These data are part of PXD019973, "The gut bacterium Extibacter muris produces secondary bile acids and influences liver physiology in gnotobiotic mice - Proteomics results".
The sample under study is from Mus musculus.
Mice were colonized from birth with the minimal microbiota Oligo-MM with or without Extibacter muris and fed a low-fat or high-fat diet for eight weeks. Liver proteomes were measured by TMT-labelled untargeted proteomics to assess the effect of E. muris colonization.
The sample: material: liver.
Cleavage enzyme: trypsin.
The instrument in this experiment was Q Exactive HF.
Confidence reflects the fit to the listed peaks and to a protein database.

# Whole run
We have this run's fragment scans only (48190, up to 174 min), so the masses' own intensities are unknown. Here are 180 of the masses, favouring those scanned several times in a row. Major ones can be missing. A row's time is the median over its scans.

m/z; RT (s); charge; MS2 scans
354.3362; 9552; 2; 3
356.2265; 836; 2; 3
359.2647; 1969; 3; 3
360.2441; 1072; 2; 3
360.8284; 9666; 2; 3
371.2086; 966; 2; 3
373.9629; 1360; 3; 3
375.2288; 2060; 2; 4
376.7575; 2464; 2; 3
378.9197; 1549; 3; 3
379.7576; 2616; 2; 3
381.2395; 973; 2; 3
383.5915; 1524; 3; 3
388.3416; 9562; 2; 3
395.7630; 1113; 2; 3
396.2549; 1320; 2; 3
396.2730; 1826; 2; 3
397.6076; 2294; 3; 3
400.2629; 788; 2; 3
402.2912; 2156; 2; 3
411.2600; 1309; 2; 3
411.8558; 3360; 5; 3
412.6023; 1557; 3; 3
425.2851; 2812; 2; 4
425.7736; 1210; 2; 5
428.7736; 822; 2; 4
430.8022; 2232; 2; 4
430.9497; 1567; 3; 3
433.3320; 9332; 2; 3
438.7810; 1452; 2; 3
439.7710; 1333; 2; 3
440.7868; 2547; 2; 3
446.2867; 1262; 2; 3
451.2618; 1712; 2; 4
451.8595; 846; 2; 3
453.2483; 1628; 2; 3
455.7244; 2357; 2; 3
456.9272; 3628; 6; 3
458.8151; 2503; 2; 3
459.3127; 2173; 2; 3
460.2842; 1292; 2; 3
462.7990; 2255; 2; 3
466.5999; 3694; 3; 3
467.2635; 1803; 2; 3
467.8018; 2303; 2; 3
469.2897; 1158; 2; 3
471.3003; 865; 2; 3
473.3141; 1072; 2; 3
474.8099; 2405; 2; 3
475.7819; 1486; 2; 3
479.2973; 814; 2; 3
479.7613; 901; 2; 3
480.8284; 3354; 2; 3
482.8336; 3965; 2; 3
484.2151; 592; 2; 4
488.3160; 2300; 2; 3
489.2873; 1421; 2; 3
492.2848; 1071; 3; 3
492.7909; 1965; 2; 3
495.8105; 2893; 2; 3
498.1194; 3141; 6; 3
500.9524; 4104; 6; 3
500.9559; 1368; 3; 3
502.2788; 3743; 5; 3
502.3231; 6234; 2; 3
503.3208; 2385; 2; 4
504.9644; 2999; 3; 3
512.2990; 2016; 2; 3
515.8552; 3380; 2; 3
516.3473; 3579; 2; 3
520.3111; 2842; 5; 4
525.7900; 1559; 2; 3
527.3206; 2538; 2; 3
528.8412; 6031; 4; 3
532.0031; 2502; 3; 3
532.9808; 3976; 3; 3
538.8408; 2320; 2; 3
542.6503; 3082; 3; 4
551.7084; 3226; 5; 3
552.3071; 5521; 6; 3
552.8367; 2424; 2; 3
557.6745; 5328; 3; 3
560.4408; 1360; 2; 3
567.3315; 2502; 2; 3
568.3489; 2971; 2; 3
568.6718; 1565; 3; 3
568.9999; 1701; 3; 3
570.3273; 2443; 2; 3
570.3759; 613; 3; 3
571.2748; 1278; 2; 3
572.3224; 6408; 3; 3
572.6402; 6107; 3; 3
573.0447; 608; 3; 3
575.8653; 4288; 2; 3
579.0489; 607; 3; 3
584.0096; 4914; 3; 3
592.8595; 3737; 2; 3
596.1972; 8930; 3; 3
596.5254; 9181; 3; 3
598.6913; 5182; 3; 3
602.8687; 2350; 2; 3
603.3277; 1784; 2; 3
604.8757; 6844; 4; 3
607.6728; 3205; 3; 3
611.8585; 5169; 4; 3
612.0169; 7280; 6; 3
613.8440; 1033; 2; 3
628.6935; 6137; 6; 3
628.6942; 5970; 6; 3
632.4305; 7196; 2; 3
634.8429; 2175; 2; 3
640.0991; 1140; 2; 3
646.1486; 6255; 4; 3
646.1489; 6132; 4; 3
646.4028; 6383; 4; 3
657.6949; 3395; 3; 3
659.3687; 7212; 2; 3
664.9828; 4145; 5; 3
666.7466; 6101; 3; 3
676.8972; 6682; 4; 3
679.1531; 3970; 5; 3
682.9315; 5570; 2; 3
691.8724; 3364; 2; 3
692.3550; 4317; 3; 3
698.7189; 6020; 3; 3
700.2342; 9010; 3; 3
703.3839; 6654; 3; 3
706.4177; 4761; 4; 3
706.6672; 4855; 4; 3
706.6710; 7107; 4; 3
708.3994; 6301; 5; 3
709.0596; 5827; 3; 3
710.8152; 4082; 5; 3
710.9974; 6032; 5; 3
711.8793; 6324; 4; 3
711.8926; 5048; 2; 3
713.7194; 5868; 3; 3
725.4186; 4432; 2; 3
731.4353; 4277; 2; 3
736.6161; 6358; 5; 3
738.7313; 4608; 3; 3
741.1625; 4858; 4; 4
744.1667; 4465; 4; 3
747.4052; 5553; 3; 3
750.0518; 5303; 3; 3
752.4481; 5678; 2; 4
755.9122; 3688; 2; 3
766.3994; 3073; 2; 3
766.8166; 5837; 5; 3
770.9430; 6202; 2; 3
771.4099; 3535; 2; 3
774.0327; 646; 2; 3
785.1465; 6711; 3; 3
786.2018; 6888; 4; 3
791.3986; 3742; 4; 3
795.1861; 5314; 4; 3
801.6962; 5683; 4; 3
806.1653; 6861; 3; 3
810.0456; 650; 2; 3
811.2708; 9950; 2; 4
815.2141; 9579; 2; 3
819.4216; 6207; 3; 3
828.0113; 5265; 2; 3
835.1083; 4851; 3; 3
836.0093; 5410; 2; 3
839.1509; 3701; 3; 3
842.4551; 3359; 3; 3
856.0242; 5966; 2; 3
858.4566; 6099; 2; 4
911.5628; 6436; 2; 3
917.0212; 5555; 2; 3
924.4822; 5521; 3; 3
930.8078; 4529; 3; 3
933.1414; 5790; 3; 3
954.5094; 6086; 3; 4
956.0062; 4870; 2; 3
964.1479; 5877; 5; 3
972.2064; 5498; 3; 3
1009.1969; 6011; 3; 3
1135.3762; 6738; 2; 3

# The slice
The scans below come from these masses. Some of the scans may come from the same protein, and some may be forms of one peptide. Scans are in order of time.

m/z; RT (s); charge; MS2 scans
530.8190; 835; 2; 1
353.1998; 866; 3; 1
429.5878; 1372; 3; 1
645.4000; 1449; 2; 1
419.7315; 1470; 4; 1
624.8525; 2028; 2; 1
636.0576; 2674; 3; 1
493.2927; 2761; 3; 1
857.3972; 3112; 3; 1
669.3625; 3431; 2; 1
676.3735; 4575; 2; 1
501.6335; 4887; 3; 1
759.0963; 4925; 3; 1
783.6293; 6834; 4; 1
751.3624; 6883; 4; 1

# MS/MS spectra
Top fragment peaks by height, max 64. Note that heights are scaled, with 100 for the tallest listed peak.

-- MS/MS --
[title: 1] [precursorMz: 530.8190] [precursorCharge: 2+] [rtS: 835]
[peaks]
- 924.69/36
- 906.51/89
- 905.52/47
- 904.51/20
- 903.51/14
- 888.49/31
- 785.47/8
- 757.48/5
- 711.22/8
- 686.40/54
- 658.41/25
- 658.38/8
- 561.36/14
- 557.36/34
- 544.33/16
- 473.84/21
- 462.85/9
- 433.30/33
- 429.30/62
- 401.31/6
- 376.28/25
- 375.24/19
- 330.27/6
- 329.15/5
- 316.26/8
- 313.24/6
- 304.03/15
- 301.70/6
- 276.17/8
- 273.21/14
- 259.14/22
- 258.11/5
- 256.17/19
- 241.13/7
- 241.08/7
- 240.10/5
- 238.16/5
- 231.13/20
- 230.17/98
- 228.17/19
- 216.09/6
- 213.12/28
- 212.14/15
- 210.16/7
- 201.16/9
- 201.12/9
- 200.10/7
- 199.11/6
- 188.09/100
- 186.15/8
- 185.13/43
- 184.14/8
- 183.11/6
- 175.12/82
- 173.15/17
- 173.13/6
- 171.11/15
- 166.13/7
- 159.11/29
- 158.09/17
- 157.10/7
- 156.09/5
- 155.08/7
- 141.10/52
Top candidate: K(tmt)AQEVTR - uncertain, 50%
Source protein: Thyroid hormone-inducible hepatic protein (Thrsp, Q62264), if the peptide is right
Ions assigned:
mz,ion
175.12,y1
276.17,y2
375.24,y3
429.30,b2
557.36,b3
686.40,b4
785.47,b5
158.09,y1-NH3
259.14,y2-NH3
330.27,a1
401.31,a2
658.41,a4
757.48,a5
329.15,AQE internal
230.17,cleaved tag

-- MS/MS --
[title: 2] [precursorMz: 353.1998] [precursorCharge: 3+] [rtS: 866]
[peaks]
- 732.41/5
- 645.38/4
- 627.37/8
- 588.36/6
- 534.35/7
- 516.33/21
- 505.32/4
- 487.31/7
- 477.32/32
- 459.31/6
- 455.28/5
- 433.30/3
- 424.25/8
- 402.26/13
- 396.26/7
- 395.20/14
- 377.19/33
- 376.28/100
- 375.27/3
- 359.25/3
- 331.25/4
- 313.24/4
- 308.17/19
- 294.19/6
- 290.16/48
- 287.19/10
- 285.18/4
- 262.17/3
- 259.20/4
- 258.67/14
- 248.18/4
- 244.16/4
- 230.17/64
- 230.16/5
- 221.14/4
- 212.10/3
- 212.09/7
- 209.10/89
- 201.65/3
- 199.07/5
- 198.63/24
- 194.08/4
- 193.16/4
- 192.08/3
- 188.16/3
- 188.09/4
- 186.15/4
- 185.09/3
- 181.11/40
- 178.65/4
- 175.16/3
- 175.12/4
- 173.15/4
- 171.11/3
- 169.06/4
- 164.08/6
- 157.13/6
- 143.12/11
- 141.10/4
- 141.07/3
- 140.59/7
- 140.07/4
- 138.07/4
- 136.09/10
Top candidate: HAVSEGTK(tmt) - secure, 99%
Source protein: Histone H2B type 1-C/E/G (H2bc4, Q6ZWY9) (or a close relative)
Ions assigned:
mz,ion
376.28,y1
477.32,y2
534.35,y3
209.10,b2
308.17,b3
395.20,b4
359.25,y1-NH3
459.31,y2-H2O
230.16,y2-H2O^2+
516.33,y3-H2O
258.67,y3-H2O^2+
645.38,y4-H2O
732.41,y5-H2O
290.16,b3-H2O
377.19,b4-H2O
181.11,a2
143.12,AV-CO internal
171.11,AV internal
230.17,cleaved tag

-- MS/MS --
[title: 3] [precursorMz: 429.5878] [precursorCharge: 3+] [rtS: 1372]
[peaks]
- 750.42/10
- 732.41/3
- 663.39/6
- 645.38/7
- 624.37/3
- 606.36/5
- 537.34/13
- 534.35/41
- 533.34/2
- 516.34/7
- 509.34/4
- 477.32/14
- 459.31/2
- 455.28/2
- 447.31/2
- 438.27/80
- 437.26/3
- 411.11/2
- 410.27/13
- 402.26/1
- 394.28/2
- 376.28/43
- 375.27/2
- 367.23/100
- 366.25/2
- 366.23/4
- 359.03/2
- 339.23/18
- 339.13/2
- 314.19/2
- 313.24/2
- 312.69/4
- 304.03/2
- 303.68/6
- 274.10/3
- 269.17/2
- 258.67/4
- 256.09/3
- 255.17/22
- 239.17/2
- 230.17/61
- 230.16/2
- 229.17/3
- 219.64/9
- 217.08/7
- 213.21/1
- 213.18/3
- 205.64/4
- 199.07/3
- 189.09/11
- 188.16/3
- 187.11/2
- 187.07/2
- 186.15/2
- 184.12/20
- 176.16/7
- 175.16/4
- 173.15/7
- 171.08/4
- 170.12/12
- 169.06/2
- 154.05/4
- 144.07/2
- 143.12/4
Relative to scan 2, this peptide measures about 229.16 Da heavier. Recurring here: that scan's y1, y2 and y3. Moved by the same mass: that scan's b2 to 438.27, b3 to 537.34, b4 to 624.37.
Top candidate: (tmt)-HAVSEGTK(tmt) - secure, 99%
Source protein: Histone H2B type 1-C/E/G (H2bc4, Q6ZWY9) (or a close relative)
Ions assigned:
mz,ion
376.28,y1
477.32,y2
239.17,y2^2+
534.35,y3
663.39,y4
750.42,y5
367.23,b1
184.12,b1^2+
438.27,b2
219.64,b2^2+
537.34,b3
269.17,b3^2+
624.37,b4
312.69,b4^2+
459.31,y2-H2O
230.16,y2-H2O^2+
516.34,y3-H2O
258.67,y3-H2O^2+
645.38,y4-H2O
732.41,y5-H2O
606.36,b4-H2O
303.68,b4-H2O^2+
339.23,a1
410.27,a2
509.34,a3
169.06,EG-H2O internal
187.07,EG internal
187.11,VS internal
189.09,SE-CO internal
199.07,SE-H2O internal
217.08,SE internal
256.09,SEG-H2O internal
274.10,SEG internal
230.17,cleaved tag

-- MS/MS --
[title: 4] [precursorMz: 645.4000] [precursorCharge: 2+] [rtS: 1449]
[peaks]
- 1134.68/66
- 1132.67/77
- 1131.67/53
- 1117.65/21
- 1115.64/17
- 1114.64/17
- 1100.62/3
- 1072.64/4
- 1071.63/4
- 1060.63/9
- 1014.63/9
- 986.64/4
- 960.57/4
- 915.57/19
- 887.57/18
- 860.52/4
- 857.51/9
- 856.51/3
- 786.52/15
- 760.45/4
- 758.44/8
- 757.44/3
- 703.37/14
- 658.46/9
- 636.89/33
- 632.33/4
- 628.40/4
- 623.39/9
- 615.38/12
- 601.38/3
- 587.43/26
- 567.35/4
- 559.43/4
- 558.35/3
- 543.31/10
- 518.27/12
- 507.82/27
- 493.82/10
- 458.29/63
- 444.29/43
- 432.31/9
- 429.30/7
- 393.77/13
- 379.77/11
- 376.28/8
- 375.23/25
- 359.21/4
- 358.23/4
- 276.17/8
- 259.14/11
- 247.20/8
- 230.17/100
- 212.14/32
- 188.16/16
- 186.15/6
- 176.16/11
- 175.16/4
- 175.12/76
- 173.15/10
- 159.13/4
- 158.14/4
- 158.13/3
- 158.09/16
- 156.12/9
Top candidate: (tmt)-K(tmt)AQEVTR - secure, 99%
Source protein: Thyroid hormone-inducible hepatic protein (Thrsp, Q62264)
Ions assigned:
mz,ion
175.12,y1
276.17,y2
375.23,y3
632.33,y5
703.37,y6
587.43,b1
658.46,b2
786.52,b3
915.57,b4
458.29,b4^2+
1014.63,b5
507.82,b5^2+
558.35,b6^2+
158.09,y1-NH3
259.14,y2-NH3
559.43,a1
887.57,a4
986.64,a5
636.89,precursor-NH3^2+
230.17,cleaved tag

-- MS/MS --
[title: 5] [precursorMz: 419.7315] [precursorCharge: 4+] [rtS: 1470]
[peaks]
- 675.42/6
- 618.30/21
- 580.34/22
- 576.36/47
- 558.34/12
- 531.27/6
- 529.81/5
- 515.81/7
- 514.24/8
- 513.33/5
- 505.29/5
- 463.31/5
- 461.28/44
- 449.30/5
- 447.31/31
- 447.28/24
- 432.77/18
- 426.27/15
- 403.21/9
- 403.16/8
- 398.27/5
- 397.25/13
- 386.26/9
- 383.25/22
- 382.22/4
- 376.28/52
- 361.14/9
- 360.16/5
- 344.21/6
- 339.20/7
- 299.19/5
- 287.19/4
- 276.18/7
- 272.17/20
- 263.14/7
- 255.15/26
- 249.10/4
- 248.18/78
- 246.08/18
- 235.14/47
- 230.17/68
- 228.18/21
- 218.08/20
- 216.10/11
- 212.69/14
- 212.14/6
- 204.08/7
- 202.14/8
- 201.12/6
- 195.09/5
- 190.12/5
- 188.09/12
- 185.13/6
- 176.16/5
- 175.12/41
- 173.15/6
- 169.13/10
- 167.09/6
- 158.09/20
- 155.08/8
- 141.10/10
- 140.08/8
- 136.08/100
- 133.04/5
Top candidate: (tmt)-GRPGPVAGHSQMPR - secure, 99%
Source protein: Protein transport protein Sec31A (Sec31a, Q3UPL0)
Ions assigned:
mz,ion
175.12,y1
272.17,y2
403.21,y3
531.27,y4
618.30,y5
287.19,b1
299.19,b4^2+
397.25,b6^2+
432.77,b7^2+
461.28,b8^2+
529.81,b9^2+
158.09,y1-NH3
255.15,y2-NH3
514.24,y4-NH3
426.27,b2-NH3
580.34,b4-NH3
339.20,b5-NH3^2+
230.17,cleaved tag

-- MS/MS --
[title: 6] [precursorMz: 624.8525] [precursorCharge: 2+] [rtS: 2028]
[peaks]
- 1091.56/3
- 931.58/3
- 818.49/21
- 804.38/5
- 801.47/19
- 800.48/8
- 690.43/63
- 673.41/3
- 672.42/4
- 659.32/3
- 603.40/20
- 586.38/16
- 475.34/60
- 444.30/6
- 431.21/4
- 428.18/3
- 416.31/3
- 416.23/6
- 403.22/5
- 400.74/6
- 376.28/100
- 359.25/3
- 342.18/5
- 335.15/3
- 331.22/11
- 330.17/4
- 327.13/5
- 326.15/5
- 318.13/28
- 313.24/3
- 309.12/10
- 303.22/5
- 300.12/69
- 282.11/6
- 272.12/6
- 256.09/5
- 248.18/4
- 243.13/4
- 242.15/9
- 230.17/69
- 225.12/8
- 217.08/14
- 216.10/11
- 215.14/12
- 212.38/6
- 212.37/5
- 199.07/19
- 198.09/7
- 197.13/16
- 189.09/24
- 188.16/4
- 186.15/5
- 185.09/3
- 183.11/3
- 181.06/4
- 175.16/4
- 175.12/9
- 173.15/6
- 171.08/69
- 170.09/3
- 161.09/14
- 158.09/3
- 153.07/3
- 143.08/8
Top candidate: TSEIQSQVK(tmt) - secure, 99%
Source protein: Apolipoprotein A-II (Apoa2, Q6LD55)
Ions assigned:
mz,ion
376.28,y1
475.34,y2
603.40,y3
690.43,y4
818.49,y5
931.58,y6
189.09,b2
318.13,b3
431.21,b4
359.25,y1-NH3
586.38,y3-NH3
672.42,y4-H2O
673.41,y4-NH3
800.48,y5-H2O
801.47,y5-NH3
400.74,y5-H2O^2+
171.08,b2-H2O
300.12,b3-H2O
161.09,a2
403.22,a4
198.09,QS-H2O internal
199.07,SE-H2O internal
215.14,EI-CO internal
216.10,QS internal
217.08,SE internal
225.12,EI-H2O internal
242.15,IQ internal
243.13,EI internal
330.17,SEI internal
230.17,cleaved tag

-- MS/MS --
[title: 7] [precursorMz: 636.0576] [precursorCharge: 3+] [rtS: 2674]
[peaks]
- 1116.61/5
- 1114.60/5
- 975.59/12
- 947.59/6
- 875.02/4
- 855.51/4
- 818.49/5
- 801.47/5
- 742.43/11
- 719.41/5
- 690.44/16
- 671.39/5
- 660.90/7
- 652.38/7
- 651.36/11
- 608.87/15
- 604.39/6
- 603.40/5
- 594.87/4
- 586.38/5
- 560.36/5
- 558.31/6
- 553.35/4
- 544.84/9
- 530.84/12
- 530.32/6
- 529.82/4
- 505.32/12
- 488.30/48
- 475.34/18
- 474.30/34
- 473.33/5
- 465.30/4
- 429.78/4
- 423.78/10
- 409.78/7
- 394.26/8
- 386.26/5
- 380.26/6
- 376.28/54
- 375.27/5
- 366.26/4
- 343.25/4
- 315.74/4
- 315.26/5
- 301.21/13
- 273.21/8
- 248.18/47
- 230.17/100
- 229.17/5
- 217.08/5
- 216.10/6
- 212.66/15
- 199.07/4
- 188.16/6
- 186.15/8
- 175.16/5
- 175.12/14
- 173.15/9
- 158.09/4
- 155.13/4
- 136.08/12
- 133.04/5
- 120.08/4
Against scan 6, the neutral mass is about 657.46 Da heavier. The peaks in common include scan 6's y1, y2, y3, y4 and y5. Shifted by that mass: scan 6's b3 to 975.59 (b5 here).
Top candidate: (tmt)-AK(tmt)TSEIQSQVK(tmt) - secure, 99%
Source protein: Apolipoprotein A-II (Apoa2, Q6LD55)
Ions assigned:
mz,ion
376.28,y1
475.34,y2
603.40,y3
690.44,y4
818.49,y5
301.21,b1
380.26,b3^2+
423.78,b4^2+
975.59,b5
488.30,b5^2+
544.84,b6^2+
608.87,b7^2+
652.38,b8^2+
586.38,y3-NH3
801.47,y5-NH3
273.21,a1
947.59,a5
230.17,cleaved tag

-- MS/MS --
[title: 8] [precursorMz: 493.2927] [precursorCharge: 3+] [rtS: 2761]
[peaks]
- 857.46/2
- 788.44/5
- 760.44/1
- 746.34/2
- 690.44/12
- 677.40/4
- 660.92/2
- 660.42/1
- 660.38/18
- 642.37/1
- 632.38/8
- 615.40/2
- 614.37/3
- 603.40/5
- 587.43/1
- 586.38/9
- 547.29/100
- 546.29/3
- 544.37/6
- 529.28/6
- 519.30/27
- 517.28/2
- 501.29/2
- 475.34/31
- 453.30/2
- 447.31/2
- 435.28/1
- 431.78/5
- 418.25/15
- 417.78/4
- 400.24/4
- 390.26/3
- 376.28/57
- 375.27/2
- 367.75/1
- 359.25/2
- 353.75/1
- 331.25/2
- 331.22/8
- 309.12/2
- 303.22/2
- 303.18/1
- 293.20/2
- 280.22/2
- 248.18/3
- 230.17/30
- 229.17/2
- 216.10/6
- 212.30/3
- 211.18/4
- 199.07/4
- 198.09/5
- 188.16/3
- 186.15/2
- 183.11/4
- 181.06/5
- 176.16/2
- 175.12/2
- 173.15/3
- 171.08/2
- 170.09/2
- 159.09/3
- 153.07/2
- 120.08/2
Compared with scan 6, this peptide measures about 229.17 Da heavier. Recurring here: scan 6's y1, y2, y3 and y4. Shifted by that mass: that scan's b2 to 418.25, b3 to 547.29, b4 to 660.38.
Top candidate: (tmt)-TSEIQSQVK(tmt) - secure, 99%
Source protein: Apolipoprotein A-II (Apoa2, Q6LD55)
Ions assigned:
mz,ion
376.28,y1
475.34,y2
603.40,y3
690.44,y4
331.22,b1
418.25,b2
547.29,b3
660.38,b4
788.44,b5
359.25,y1-NH3
586.38,y3-NH3
400.24,b2-H2O
529.28,b3-H2O
642.37,b4-H2O
857.46,b6-H2O
303.22,a1
390.26,a2
519.30,a3
632.38,a4
760.44,a5
198.09,QS-H2O internal
216.10,QS internal
230.17,cleaved tag

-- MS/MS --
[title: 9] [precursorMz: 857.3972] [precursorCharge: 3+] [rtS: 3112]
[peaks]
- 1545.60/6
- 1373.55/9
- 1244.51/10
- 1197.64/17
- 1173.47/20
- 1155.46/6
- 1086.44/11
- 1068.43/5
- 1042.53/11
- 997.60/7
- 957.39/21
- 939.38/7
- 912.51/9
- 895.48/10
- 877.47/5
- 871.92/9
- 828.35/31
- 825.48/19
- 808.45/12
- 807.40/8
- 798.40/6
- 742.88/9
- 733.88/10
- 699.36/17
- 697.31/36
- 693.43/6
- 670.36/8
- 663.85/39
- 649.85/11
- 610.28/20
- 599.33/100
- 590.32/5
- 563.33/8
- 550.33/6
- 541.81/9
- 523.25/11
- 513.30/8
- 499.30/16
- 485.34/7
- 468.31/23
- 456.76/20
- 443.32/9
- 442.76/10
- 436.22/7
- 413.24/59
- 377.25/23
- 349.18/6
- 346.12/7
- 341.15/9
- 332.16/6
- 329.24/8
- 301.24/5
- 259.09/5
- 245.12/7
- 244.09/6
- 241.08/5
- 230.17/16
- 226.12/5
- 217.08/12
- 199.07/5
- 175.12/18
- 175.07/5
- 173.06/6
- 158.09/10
Top candidate: (tmt)-VRPQDSIGDEASEEMSSSSSSR - secure, 99%
Source protein: Seminal vesicle secretory protein 4 (Svs4, P18419)
Ions assigned:
mz,ion
175.12,y1
349.18,y3
436.22,y4
523.25,y5
610.28,y6
697.31,y7
828.35,y8
957.39,y9
1086.44,y10
1173.47,y11
1244.51,y12
1373.55,y13
1545.60,y15
329.24,b1
485.34,b2
825.48,b5
413.24,b5^2+
912.51,b6
456.76,b6^2+
513.30,b7^2+
541.81,b8^2+
1197.64,b9
599.33,b9^2+
663.85,b10^2+
699.36,b11^2+
742.88,b12^2+
807.40,b13^2+
871.92,b14^2+
158.09,y1-NH3
245.12,y2-NH3
332.16,y3-NH3
939.38,y9-H2O
1068.43,y10-H2O
1155.46,y11-H2O
468.31,b2-NH3
693.43,b4-NH3
808.45,b5-NH3
895.48,b6-NH3
590.32,b9-H2O^2+
733.88,b12-H2O^2+
798.40,b13-H2O^2+
301.24,a1
173.06,GD internal
175.07,SS internal
199.07,SE-H2O internal
217.08,SE internal
226.12,PQ internal
241.08,EE-H2O internal
244.09,QD internal
259.09,EE internal
341.15,PQD internal
346.12,SEE internal
230.17,cleaved tag

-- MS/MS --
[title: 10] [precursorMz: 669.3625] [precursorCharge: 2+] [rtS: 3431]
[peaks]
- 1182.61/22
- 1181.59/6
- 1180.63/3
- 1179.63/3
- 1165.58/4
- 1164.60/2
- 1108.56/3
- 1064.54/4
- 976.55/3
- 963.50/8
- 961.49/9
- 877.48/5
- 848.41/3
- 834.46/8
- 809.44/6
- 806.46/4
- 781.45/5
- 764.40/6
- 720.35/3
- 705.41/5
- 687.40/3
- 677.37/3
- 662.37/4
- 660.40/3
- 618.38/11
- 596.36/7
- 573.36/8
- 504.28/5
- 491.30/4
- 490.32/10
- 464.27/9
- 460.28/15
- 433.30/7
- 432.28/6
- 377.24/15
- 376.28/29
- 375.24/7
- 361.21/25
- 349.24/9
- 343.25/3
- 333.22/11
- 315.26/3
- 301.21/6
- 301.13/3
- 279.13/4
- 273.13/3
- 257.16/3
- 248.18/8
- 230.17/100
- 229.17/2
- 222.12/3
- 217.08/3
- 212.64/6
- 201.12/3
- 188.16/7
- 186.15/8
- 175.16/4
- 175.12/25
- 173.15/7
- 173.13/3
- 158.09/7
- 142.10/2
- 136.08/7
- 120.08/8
Top candidate: (tmt)-FLQSEETVR - probable, 90%
Source protein: Seminal vesicle secretory protein 4 (Svs4, P18419)
Ions assigned:
mz,ion
175.12,y1
375.24,y3
504.28,y4
720.35,y6
848.41,y7
961.49,y8
377.24,b1
490.32,b2
618.38,b3
705.41,b4
834.46,b5
963.50,b6
1064.54,b7
158.09,y1-NH3
257.16,y2-NH3
687.40,b4-H2O
349.24,a1
806.46,a5
120.08,imm(F)
230.17,cleaved tag

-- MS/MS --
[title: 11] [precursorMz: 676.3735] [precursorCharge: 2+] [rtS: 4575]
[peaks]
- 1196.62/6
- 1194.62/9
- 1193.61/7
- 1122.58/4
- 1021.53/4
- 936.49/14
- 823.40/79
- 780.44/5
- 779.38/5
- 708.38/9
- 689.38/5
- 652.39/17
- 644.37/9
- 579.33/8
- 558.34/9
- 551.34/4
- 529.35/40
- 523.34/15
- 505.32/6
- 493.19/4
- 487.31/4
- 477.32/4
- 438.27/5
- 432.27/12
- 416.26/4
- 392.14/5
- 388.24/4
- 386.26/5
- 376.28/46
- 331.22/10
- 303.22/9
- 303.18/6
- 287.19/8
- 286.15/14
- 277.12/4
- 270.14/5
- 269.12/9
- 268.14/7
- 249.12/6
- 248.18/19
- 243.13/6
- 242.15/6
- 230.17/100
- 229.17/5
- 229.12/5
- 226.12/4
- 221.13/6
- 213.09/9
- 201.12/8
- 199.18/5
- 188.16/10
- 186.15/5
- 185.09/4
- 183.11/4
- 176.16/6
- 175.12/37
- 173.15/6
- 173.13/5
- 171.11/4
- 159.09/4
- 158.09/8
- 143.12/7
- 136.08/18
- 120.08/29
Top candidate: (tmt)-TTFEDLIQR - secure, 99%
Source protein: Protein transport protein Sec31A (Sec31a, Q3UPL0)
Ions assigned:
mz,ion
175.12,y1
303.18,y2
416.26,y3
529.35,y4
644.37,y5
1021.53,y8
331.22,b1
432.27,b2
579.33,b3
708.38,b4
823.40,b5
936.49,b6
158.09,y1-NH3
286.15,y2-NH3
303.22,a1
551.34,a3
392.14,FED internal
493.19,TFED internal
120.08,imm(F)
230.17,cleaved tag

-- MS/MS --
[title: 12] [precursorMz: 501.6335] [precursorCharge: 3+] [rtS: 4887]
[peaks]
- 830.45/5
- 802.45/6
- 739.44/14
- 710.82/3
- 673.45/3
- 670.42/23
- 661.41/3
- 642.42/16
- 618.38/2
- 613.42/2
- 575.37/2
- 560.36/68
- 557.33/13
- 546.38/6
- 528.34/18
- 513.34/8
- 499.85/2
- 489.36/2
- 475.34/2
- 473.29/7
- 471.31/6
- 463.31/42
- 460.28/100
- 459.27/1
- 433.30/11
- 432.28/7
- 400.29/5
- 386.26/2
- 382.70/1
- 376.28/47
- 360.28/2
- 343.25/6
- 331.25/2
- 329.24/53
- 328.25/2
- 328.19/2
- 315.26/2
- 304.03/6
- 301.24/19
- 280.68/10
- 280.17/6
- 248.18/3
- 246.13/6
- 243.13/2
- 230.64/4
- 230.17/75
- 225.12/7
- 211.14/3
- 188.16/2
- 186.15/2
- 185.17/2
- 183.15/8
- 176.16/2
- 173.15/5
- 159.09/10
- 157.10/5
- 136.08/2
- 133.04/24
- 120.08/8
Top candidate: (tmt)-VMPIC(cam)LPSK(tmt) - secure, 99%
Source protein: Haptoglobin (Hp, Q61646)
Ions assigned:
mz,ion
376.28,y1
463.31,y2
560.36,y3
280.68,y3^2+
673.45,y4
329.24,b1
460.28,b2
557.33,b3
670.42,b4
830.45,b5
301.24,a1
432.28,a2
642.42,a4
802.45,a5
183.15,PI-CO internal
211.14,PI internal
133.04,imm(C(cam))
230.17,cleaved tag

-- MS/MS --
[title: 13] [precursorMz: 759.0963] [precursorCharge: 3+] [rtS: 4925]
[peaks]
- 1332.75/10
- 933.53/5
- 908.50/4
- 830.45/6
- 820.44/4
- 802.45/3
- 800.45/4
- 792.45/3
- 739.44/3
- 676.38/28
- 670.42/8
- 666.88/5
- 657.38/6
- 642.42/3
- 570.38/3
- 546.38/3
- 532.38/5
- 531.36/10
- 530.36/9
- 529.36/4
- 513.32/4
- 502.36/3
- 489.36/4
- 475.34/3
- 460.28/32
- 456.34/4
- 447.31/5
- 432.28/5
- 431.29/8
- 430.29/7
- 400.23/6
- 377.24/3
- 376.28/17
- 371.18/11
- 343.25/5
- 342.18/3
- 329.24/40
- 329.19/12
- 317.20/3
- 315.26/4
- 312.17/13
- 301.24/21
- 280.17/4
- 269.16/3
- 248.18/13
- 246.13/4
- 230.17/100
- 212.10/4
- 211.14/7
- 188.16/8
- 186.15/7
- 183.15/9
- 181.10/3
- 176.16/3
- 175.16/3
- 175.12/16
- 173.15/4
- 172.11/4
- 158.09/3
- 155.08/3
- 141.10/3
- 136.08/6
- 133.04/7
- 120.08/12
Against scan 12, this peptide measures about 772.39 Da heavier. The peaks in common include that scan's b1, b2, b4 and b5. Shifted by that mass, divided by the ion's charge: scan 12's y3 to 1332.75 (y10 here), y3^2+ to 666.88 (y10^2+ here).
Top candidate: (tmt)-VMPIC(cam)LPSK(tmt)DYIAPGR - secure, 99%
Source protein: Haptoglobin (Hp, Q61646)
Ions assigned:
mz,ion
175.12,y1
329.19,y3
400.23,y4
513.32,y5
676.38,y6
1332.75,y10
666.88,y10^2+
908.50,y14^2+
329.24,b1
460.28,b2
670.42,b4
830.45,b5
800.45,b10^2+
158.09,y1-NH3
312.17,y3-NH3
301.24,a1
432.28,a2
642.42,a4
802.45,a5
342.18,MPI internal
371.18,PIC(cam) internal
657.38,PSK(tmt)D internal
820.44,PSK(tmt)DY internal
933.53,PSK(tmt)DYI internal
133.04,imm(C(cam))
136.08,imm(Y)
230.17,cleaved tag

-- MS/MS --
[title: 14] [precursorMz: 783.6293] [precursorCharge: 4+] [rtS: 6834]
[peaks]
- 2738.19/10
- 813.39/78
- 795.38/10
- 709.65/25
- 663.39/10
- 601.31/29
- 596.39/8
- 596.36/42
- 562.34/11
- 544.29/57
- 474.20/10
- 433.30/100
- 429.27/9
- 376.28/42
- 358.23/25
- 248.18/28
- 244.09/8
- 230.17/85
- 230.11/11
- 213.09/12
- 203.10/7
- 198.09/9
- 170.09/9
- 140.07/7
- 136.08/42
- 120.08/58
Top candidate: (tmt)-QADGPDMQSLFTQYFQSMTEYGK(tmt) with an M+1 precursor - probable, 90%
Source protein: Apolipoprotein A-II (Apoa2, Q6LD55)
Ions assigned:
mz,ion
376.28,y1
433.30,y2
596.36,y3
358.23,b1
429.27,b2
544.29,b3
601.31,b4
813.39,b6
795.38,b6-H2O
2738.19,b22-NH3
213.09,PD internal
230.11,TQ internal
244.09,ADG internal
120.08,imm(F)
136.08,imm(Y)
230.17,cleaved tag

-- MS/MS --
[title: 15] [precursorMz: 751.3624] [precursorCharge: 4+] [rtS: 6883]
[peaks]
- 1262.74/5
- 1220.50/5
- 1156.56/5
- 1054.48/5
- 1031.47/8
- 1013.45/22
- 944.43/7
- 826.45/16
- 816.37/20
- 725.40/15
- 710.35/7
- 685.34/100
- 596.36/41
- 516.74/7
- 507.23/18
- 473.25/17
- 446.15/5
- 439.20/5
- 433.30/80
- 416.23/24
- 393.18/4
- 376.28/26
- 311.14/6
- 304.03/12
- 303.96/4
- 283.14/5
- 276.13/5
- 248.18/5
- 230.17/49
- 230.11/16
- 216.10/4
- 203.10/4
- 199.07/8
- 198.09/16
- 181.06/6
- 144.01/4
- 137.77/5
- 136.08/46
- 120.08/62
Top candidate: (tmt)-ADGPDMQSLFTQYFQSMTEYGK(tmt) - secure, 99%
Source protein: Apolipoprotein A-II (Apoa2, Q6LD55)
Ions assigned:
mz,ion
376.28,y1
433.30,y2
596.36,y3
725.40,y4
826.45,y5
416.23,b2
473.25,b3
685.34,b5
816.37,b6
944.43,b7
1031.47,b8
1013.45,b8-H2O
198.09,QS-H2O internal
216.10,QS internal
230.11,TQ internal
276.13,FQ internal
283.14,YF-CO internal
311.14,YF internal
393.18,TQY internal
439.20,QYF internal
120.08,imm(F)
136.08,imm(Y)
230.17,cleaved tag

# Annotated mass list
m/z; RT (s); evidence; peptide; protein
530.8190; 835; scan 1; K(tmt)AQEVTR (only a guess); Thrsp, if the peptide is right
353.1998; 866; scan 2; HAVSEGTK(tmt); H2bc4 (or a close relative)
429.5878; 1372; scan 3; (tmt)-HAVSEGTK(tmt); H2bc4 (or a close relative)
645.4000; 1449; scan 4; (tmt)-K(tmt)AQEVTR; Thrsp
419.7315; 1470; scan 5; (tmt)-GRPGPVAGHSQMPR; Sec31a
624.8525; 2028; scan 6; TSEIQSQVK(tmt); Apoa2
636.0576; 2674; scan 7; (tmt)-AK(tmt)TSEIQSQVK(tmt); Apoa2
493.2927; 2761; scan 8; (tmt)-TSEIQSQVK(tmt); Apoa2
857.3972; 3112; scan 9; (tmt)-VRPQDSIGDEASEEMSSSSSSR; Svs4
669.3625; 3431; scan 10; (tmt)-FLQSEETVR; Svs4
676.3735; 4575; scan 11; (tmt)-TTFEDLIQR; Sec31a
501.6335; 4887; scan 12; (tmt)-VMPIC(cam)LPSK(tmt); Hp
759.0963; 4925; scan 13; (tmt)-VMPIC(cam)LPSK(tmt)DYIAPGR; Hp
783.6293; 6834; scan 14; (tmt)-QADGPDMQSLFTQYFQSMTEYGK(tmt) with an M+1 precursor; Apoa2
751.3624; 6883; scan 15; (tmt)-ADGPDMQSLFTQYFQSMTEYGK(tmt); Apoa2

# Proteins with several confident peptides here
- Scans 5 and 11: 2 peptides of Protein transport protein Sec31A (Sec31a, Q3UPL0). These scans cover residues 811-824 and 1131-1139 of its 1230 residues.
- Scans 6, 7, 8, 14 and 15: 4 peptides of Apolipoprotein A-II (Apoa2, Q6LD55). These scans cover residues 24-46 and 52-62 of its 102 residues.
- Scans 9 and 10: 2 peptides of Seminal vesicle secretory protein 4 (Svs4, P18419). These scans cover residues 28-36 and 57-78 of its 113 residues.
- Scans 12 and 13: 2 peptides of Haptoglobin (Hp, Q61646). These scans cover residues 203-218 of its 347 residues.